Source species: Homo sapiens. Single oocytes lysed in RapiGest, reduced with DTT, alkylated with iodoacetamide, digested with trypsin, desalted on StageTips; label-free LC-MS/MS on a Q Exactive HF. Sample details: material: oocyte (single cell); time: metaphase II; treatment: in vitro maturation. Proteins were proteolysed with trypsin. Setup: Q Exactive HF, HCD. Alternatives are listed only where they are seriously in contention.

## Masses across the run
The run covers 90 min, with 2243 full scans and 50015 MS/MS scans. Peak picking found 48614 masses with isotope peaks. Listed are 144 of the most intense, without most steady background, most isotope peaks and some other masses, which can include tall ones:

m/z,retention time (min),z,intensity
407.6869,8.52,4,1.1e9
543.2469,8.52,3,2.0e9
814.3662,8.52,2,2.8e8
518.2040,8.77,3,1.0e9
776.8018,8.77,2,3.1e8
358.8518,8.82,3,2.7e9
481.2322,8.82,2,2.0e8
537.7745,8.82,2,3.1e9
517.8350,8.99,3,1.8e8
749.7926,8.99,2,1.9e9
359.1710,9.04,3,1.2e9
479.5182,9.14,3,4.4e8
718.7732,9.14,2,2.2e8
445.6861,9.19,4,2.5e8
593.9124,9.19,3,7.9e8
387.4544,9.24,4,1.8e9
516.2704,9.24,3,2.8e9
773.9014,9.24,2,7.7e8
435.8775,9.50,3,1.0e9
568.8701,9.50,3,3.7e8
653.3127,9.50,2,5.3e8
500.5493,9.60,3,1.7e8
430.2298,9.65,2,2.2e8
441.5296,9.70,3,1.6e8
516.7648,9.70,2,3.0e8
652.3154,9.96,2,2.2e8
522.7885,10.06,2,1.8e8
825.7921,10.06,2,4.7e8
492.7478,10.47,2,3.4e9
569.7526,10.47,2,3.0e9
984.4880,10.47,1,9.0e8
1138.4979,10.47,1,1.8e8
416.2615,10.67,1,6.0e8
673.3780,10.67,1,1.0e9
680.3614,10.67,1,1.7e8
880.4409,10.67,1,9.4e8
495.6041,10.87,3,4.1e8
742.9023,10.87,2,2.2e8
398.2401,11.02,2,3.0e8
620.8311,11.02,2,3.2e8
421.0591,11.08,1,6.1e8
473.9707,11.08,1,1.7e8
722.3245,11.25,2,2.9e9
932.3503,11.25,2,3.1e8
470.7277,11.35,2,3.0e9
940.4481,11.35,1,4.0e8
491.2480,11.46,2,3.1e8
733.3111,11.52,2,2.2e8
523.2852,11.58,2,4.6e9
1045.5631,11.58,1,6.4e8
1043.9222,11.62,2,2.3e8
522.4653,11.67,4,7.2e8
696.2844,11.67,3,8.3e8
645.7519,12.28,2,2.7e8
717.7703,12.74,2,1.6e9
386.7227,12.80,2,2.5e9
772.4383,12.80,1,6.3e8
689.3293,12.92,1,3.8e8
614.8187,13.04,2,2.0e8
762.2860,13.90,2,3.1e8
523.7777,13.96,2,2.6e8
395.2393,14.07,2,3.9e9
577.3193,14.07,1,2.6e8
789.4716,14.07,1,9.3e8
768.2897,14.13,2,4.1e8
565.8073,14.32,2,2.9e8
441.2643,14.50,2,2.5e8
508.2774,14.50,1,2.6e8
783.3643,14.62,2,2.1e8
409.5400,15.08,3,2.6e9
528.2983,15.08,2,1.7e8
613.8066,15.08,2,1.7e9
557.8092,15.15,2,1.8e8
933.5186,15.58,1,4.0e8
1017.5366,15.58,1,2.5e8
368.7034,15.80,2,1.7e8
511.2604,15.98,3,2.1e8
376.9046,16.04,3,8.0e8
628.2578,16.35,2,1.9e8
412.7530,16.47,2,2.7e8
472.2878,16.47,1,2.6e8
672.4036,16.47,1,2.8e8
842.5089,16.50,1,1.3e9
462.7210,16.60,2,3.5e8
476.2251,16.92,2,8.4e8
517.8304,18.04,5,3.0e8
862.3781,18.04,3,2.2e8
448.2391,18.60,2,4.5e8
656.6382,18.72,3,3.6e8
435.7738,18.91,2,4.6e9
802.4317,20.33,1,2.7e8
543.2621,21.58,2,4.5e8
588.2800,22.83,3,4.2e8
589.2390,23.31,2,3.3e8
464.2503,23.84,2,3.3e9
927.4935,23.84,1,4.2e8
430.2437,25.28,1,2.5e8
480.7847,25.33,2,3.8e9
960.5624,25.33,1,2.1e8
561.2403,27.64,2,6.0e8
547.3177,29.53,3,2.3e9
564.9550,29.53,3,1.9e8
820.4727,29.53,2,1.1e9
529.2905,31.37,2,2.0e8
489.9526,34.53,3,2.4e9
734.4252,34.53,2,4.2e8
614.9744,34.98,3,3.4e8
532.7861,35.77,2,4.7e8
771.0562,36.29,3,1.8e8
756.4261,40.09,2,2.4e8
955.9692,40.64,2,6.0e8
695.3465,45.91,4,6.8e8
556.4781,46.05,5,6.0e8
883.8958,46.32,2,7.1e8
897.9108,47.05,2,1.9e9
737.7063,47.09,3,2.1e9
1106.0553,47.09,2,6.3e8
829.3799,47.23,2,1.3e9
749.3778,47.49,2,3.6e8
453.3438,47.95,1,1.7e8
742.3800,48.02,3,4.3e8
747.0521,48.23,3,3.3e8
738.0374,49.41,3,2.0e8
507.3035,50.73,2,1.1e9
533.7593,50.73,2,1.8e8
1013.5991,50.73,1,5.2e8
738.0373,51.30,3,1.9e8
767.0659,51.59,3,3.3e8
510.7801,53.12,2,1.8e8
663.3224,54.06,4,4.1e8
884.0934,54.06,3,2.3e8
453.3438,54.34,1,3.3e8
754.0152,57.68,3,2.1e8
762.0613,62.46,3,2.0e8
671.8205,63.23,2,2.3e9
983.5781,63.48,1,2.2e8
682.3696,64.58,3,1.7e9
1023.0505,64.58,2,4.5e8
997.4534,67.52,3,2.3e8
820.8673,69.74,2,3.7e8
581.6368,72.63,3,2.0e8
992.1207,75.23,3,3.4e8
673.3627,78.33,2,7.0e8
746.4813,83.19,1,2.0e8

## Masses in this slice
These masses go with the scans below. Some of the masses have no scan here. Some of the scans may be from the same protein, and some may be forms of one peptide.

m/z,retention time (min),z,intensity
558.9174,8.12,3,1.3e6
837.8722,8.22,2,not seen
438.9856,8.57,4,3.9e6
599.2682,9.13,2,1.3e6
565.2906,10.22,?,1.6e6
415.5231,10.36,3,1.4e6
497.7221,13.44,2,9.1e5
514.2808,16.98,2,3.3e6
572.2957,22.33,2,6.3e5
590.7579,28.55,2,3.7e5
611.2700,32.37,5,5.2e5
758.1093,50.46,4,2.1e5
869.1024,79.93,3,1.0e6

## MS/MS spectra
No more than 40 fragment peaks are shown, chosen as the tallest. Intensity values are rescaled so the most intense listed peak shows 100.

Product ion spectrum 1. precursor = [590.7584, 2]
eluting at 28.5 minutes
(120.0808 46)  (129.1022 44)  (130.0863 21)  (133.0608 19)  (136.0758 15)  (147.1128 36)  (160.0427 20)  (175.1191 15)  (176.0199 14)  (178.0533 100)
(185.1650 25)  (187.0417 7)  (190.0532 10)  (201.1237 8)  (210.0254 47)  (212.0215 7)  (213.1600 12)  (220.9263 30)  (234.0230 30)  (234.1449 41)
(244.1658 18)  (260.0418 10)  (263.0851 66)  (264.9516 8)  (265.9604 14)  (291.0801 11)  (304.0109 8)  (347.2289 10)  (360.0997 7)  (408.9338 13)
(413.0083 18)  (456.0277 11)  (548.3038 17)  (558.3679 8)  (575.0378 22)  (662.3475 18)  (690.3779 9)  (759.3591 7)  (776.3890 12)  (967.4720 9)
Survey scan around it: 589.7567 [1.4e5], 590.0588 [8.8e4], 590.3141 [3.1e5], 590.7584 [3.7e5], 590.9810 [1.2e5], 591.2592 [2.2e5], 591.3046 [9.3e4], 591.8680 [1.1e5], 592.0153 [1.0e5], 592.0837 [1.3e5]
Candidate sequences:
* C[Pyro-carbamidomethyl]FNNNSNLSK, 75%
Source protein: Zinc finger protein 840 (ZNF840P, A6NDX5), if the peptide is right
Ions assigned:
mz,ion
120.0808,imm F
129.1022,y1-H2O
130.0863,y1-NH3
147.1128,y1
234.1449,y2
263.0851,a2
291.0801,b2
347.2289,y3
548.3038,y5
662.3475,y6
759.3591,y7-NH3
776.3890,y7

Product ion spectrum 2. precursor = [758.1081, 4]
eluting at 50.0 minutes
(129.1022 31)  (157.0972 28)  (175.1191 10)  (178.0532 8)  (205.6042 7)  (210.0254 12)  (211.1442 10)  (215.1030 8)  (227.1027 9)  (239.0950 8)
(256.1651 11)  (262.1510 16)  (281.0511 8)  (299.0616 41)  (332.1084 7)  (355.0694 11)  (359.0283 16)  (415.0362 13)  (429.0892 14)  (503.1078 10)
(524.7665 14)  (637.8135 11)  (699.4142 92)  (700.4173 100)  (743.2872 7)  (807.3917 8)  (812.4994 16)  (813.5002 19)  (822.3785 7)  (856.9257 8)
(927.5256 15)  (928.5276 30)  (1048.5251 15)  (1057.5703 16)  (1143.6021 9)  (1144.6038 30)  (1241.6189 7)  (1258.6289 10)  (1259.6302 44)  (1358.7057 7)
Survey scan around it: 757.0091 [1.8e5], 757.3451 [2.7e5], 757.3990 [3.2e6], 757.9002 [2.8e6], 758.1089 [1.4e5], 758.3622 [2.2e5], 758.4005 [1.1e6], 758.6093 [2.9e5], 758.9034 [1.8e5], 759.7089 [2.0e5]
Candidate sequences:
* M[Oxidation]HAWNSIC[Carbamidomethyl]STLVTNENLHELDLSNSK, 60%
Source protein: NACHT, LRR and PYD domains-containing protein 13 (NLRP13, Q86W25), if the peptide is right
Ions assigned:
mz,ion
129.1022,y1-H2O
743.2872,b6
807.3917,y14 2+
856.9257,y15 2+

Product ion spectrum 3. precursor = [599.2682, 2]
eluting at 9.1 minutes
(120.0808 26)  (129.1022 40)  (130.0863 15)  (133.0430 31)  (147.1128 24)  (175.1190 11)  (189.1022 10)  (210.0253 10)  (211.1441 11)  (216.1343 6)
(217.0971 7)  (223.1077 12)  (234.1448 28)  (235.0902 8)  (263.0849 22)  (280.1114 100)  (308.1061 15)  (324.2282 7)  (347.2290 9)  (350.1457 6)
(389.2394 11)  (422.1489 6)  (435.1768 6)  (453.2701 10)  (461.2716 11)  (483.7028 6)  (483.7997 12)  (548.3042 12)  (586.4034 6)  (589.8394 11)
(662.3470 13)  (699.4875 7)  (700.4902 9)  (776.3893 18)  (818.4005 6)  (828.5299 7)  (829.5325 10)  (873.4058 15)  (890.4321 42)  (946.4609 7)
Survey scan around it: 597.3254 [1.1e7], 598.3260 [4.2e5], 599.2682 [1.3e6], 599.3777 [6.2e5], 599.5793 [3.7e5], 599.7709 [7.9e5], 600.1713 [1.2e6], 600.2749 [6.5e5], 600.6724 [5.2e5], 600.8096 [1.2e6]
Candidate sequences:
* C[Carbamidomethyl]FNNNSNLSK, 99%
Source protein: Zinc finger protein 840 (ZNF840P, A6NDX5)
Ions assigned:
mz,ion
120.0808,imm F
129.1022,y1-H2O
130.0863,y1-NH3
133.0430,a1
147.1128,y1
216.1343,y2-H2O
234.1448,y2
280.1114,a2
308.1061,b2
347.2290,y3
422.1489,b3
461.2716,y4
548.3042,y5
662.3470,y6
776.3893,y7
873.4058,y8-NH3
890.4321,y8

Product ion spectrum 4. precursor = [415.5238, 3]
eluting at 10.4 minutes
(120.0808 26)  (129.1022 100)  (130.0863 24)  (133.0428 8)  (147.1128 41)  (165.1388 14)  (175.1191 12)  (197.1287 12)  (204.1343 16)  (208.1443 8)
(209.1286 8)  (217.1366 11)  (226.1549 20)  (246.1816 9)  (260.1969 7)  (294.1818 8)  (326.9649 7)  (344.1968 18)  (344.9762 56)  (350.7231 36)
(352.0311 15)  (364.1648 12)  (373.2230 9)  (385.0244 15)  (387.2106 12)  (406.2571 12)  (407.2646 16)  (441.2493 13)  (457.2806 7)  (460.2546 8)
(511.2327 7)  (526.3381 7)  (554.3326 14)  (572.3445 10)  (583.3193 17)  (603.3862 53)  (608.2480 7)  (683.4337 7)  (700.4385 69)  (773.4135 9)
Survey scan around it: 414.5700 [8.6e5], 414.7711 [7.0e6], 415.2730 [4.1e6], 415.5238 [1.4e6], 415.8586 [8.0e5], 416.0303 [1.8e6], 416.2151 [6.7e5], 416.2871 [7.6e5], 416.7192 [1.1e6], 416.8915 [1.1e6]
Candidate sequences:
* KPFSC[Carbamidomethyl]NFC[Carbamidomethyl]GK, 99%
Source protein: Zinc finger protein 840 (ZNF840P, A6NDX5)
Ions assigned:
mz,ion
120.0808,imm F
129.1022,y1-H2O
130.0863,y1-NH3
133.0428,imm C(cam)
147.1128,y1
204.1343,y2
208.1443,b2-H2O
209.1286,b2-NH3
226.1549,b2
364.1648,y3
373.2230,b3
460.2546,b4
511.2327,y4
608.2480,y5-NH3

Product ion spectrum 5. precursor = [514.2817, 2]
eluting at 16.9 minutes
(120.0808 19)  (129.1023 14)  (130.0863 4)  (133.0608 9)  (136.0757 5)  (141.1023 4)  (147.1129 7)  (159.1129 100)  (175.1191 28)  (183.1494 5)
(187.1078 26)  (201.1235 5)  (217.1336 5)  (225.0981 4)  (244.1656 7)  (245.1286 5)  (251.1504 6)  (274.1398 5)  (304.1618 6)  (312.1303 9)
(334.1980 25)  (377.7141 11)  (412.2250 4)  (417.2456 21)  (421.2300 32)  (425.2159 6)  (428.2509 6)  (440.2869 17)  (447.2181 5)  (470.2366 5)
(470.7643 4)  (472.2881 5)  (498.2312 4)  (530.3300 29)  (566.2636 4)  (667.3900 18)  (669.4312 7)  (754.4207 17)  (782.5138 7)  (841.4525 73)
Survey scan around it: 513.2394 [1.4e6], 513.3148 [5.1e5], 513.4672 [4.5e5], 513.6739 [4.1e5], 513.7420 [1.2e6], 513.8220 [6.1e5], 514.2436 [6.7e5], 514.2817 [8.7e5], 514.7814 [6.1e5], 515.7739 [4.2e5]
Candidate sequences:
* SVSSHILER, 99%
Source protein: NACHT, LRR and PYD domains-containing protein 13 (NLRP13, Q86W25)
Ions assigned:
mz,ion
159.1129,a2
175.1191,y1
187.1078,b2
225.0981,SH internal
251.1504,HI internal
274.1398,b3
304.1618,y2
312.1303,SSH internal
334.1980,y5 2+
377.7141,y6 2+
412.2250,y7-H2O 2+
417.2456,y3
421.2300,y7 2+
425.2159,SSHI internal
470.2366,a5
470.7643,y8 2+
498.2312,b5
530.3300,y4
667.3900,y5
754.4207,y6
841.4525,y7

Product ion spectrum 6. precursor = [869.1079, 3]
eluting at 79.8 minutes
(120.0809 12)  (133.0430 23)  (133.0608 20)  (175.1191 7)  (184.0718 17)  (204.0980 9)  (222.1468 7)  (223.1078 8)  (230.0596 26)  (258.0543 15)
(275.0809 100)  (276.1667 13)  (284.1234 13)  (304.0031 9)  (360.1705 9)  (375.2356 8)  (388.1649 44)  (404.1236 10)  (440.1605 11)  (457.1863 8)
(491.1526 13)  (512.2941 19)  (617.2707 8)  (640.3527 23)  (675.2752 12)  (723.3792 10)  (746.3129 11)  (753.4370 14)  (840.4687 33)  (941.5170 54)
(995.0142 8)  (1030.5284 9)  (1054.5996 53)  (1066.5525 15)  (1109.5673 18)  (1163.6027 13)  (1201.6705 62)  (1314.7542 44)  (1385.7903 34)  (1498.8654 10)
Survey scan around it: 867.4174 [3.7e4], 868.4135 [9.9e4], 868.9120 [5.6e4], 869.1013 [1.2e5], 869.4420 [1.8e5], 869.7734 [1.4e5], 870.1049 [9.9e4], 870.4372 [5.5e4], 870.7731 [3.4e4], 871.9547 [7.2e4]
Candidate sequences:
* C[Carbamidomethyl]NLSAASC[Carbamidomethyl]QDLALFLTSIQHVTR, 90%
Source protein: NACHT, LRR and PYD domains-containing protein 13 (NLRP13, Q86W25)
Ions assigned:
mz,ion
120.0809,imm F
133.0430,a1
175.1191,y1
258.0543,b2-NH3
275.0809,b2
276.1667,y2
360.1705,a3
375.2356,y3
388.1649,b3
404.1236,C[Carbamidomethyl]QD internal
457.1863,b4-H2O
491.1526,SC[Carbamidomethyl]QD internal
512.2941,y4
617.2707,b6
640.3527,y5
753.4370,y6
840.4687,y7
941.5170,y8
995.0142,y17 2+
1030.5284,y18 2+
1054.5996,y9
1109.5673,y20 2+
1201.6705,y10
1314.7542,y11
1385.7903,y12
1498.8654,y13

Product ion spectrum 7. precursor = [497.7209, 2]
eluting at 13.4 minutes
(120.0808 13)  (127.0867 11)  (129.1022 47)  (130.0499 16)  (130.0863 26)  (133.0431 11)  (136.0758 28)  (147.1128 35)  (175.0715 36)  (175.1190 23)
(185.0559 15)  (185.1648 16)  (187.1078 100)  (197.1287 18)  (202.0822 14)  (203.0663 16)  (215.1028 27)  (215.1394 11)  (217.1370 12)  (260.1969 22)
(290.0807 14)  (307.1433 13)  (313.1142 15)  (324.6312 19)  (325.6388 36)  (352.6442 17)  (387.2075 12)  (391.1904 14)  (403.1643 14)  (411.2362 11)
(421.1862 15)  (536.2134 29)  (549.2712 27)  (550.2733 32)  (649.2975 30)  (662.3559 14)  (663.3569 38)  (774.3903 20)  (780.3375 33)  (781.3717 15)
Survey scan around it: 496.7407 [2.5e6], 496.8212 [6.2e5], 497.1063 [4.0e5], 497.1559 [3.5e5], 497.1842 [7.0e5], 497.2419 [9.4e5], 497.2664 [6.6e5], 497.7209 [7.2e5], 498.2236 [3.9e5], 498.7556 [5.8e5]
Candidate sequences:
* DVMLDNC[Carbamidomethyl]K, 99%
Source protein: Zinc finger protein 840 (ZNF840P, A6NDX5)
Ions assigned:
mz,ion
129.1022,y1-H2O
130.0863,y1-NH3
133.0431,imm C(cam)
147.1128,y1
187.1078,a2
215.1028,b2
307.1433,y2
421.1862,y3
536.2134,y4
649.2975,y5
780.3375,y6

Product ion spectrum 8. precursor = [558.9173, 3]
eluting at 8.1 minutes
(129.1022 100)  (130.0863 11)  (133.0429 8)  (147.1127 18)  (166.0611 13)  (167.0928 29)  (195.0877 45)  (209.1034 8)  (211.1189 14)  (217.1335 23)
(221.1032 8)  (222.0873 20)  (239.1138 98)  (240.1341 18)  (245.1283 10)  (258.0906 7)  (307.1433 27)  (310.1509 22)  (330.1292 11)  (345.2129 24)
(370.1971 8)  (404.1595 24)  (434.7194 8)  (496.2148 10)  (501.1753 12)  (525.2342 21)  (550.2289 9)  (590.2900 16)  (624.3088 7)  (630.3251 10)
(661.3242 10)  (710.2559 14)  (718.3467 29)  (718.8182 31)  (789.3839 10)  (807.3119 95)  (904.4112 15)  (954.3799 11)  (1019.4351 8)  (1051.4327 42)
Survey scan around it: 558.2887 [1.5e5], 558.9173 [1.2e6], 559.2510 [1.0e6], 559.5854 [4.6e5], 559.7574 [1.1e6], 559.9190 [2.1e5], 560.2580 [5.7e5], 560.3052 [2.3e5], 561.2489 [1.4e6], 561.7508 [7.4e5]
Candidate sequences:
* THAGEKPFPC[Carbamidomethyl]NEC[Carbamidomethyl]K, 99%
Source protein: Zinc finger protein 840 (ZNF840P, A6NDX5)
Ions assigned:
mz,ion
129.1022,y1-H2O
130.0863,y1-NH3
133.0429,imm C(cam)
147.1127,y1
209.1034,HA internal
211.1189,a2
217.1335,PF-CO internal
221.1032,b2-H2O
239.1138,b2
245.1283,PF internal
258.0906,PC[Carbamidomethyl] internal
307.1433,y2
310.1509,b3
404.1595,y6 2+
434.7194,b8 2+
496.2148,b5
501.1753,PC[Carbamidomethyl]NE internal
525.2342,y13 3+
550.2289,y4
624.3088,b6
710.2559,y5
718.8182,y12 2+
807.3119,y6
954.3799,y7
1051.4327,y8

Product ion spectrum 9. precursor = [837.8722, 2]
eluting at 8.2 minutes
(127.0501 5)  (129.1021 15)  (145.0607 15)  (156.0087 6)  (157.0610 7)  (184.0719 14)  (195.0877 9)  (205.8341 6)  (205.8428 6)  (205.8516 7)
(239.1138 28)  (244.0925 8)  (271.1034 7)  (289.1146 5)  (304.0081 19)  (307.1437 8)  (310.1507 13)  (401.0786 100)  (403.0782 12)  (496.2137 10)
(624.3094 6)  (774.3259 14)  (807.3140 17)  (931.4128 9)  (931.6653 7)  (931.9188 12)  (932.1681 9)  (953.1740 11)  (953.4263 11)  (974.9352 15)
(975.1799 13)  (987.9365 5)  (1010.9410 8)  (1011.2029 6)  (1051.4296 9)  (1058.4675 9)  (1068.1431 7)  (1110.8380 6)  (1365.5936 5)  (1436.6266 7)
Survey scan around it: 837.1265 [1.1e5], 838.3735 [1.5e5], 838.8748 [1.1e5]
Same neutral mass as scan 8, at another charge and at about the same time. Recurring here: that scan's b2, b3, b5, b6, y2, y6 and y8.
Candidate sequences:
* THAGEKPFPC[Carbamidomethyl]NEC[Carbamidomethyl]K, 90%
Source protein: Zinc finger protein 840 (ZNF840P, A6NDX5)
Ions assigned:
mz,ion
129.1021,y1-H2O
239.1138,b2
307.1437,y2
310.1507,b3
496.2137,b5
624.3094,b6
807.3140,y6
1051.4296,y8
1365.5936,y11
1436.6266,y12

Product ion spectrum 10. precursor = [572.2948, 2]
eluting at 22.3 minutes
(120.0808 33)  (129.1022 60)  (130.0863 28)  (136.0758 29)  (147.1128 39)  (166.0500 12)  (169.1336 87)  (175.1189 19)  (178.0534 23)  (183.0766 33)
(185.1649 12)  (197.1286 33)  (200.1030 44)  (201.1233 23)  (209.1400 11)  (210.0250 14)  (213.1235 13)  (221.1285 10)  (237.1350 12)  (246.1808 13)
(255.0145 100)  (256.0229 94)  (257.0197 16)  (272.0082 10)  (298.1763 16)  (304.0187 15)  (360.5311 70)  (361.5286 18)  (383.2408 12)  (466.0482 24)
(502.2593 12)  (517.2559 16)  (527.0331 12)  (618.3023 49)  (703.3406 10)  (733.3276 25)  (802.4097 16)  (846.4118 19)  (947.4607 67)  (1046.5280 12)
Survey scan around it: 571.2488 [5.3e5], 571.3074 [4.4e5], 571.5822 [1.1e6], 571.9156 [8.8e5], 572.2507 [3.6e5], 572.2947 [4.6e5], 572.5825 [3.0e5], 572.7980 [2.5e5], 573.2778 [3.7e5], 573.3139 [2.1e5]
Candidate sequences:
* PVTLDTPMNR, 99%
Source protein: Dihydropteridine reductase (QDPR, P09417)
Ions assigned:
mz,ion
169.1336,a2
175.1189,y1
197.1286,b2
298.1763,b3
517.2559,y4
618.3023,y5
733.3276,y6
846.4118,y7
947.4607,y8
1046.5280,y9

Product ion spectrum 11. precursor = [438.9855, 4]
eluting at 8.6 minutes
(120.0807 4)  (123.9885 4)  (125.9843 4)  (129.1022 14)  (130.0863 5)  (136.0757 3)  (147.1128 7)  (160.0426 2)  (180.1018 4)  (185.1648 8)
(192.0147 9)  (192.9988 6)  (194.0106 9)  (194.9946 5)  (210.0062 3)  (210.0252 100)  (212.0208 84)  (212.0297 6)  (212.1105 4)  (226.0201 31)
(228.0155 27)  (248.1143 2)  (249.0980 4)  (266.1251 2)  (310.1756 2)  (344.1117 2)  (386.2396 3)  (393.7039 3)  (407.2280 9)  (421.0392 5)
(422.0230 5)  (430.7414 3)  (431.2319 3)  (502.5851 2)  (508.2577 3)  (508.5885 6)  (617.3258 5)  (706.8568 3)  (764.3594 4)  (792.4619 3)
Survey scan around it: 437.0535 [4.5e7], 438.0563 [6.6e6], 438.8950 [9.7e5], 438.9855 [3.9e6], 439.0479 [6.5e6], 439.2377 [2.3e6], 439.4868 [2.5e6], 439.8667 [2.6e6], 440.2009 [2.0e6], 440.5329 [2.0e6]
Candidate sequences:
* VIQHQSMHSGLKPYK, 90%
Source protein: Zinc finger protein 840 (ZNF840P, A6NDX5)
Ions assigned:
mz,ion
129.1022,y1-H2O
130.0863,y1-NH3
136.0757,imm Y
147.1128,y1
185.1648,a2
310.1756,y2
407.2280,y3
706.8568,y12 2+
792.4619,y7

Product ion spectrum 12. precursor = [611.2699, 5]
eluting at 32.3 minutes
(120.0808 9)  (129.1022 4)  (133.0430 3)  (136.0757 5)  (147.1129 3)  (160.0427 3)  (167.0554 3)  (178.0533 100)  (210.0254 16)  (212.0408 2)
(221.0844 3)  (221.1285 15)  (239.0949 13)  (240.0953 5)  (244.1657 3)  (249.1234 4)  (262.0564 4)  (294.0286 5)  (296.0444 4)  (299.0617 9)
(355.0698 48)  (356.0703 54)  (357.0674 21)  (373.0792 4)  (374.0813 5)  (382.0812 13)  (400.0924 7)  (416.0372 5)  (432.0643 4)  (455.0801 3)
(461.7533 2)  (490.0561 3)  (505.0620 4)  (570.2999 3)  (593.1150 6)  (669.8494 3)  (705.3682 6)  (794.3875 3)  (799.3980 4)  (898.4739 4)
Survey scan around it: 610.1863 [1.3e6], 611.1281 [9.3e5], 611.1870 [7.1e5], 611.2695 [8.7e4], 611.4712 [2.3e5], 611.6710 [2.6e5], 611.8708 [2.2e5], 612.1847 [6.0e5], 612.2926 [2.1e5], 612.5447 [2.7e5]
Candidate sequences:
* TFVQHYEC[Carbamidomethyl]DDC[Carbamidomethyl]GMAFGHVSQLTGHQK, 90%
Source protein: Zinc finger protein 840 (ZNF840P, A6NDX5)
Ions assigned:
mz,ion
120.0808,imm F
129.1022,y1-H2O
133.0430,imm C(cam)
136.0757,imm Y
147.1129,y1
221.1285,a2
249.1234,b2
570.2999,y5
669.8494,y12 2+
705.3682,y13 2+
799.3980,y15 2+
898.4739,y8

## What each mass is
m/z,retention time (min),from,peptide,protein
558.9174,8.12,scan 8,THAGEKPFPC[Carbamidomethyl]NEC[Carbamidomethyl]K,ZNF840P
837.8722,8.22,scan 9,THAGEKPFPC[Carbamidomethyl]NEC[Carbamidomethyl]K,ZNF840P
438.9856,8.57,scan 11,VIQHQSMHSGLKPYK,ZNF840P
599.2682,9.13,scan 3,C[Carbamidomethyl]FNNNSNLSK,ZNF840P
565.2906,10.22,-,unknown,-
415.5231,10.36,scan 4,KPFSC[Carbamidomethyl]NFC[Carbamidomethyl]GK,ZNF840P
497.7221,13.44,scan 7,DVMLDNC[Carbamidomethyl]K,ZNF840P
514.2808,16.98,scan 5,SVSSHILER,NLRP13
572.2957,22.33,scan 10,PVTLDTPMNR,QDPR
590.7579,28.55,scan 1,C[Pyro-carbamidomethyl]FNNNSNLSK (uncertain),"ZNF840P, if the peptide is right"
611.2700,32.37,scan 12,TFVQHYEC[Carbamidomethyl]DDC[Carbamidomethyl]GMAFGHVSQLTGHQK,ZNF840P
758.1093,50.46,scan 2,M[Oxidation]HAWNSIC[Carbamidomethyl]STLVTNENLHELDLSNSK (uncertain),"NLRP13, if the peptide is right"
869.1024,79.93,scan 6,C[Carbamidomethyl]NLSAASC[Carbamidomethyl]QDLALFLTSIQHVTR,NLRP13

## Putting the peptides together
- Scans 3, 4, 7, 8, 9, 11 and 12: 6 peptides of Zinc finger protein 840 (ZNF840P, A6NDX5). These scans cover residues 69-76, 146-171, 222-236, 275-284, 542-555 and 669-678 of its 716 residues. Scan 1 may belong here too.
- Scans 5 and 6: 2 peptides of NACHT, LRR and PYD domains-containing protein 13 (NLRP13, Q86W25). These scans cover residues 690-698 and 820-842 of its 1043 residues. Scan 2 may belong here too.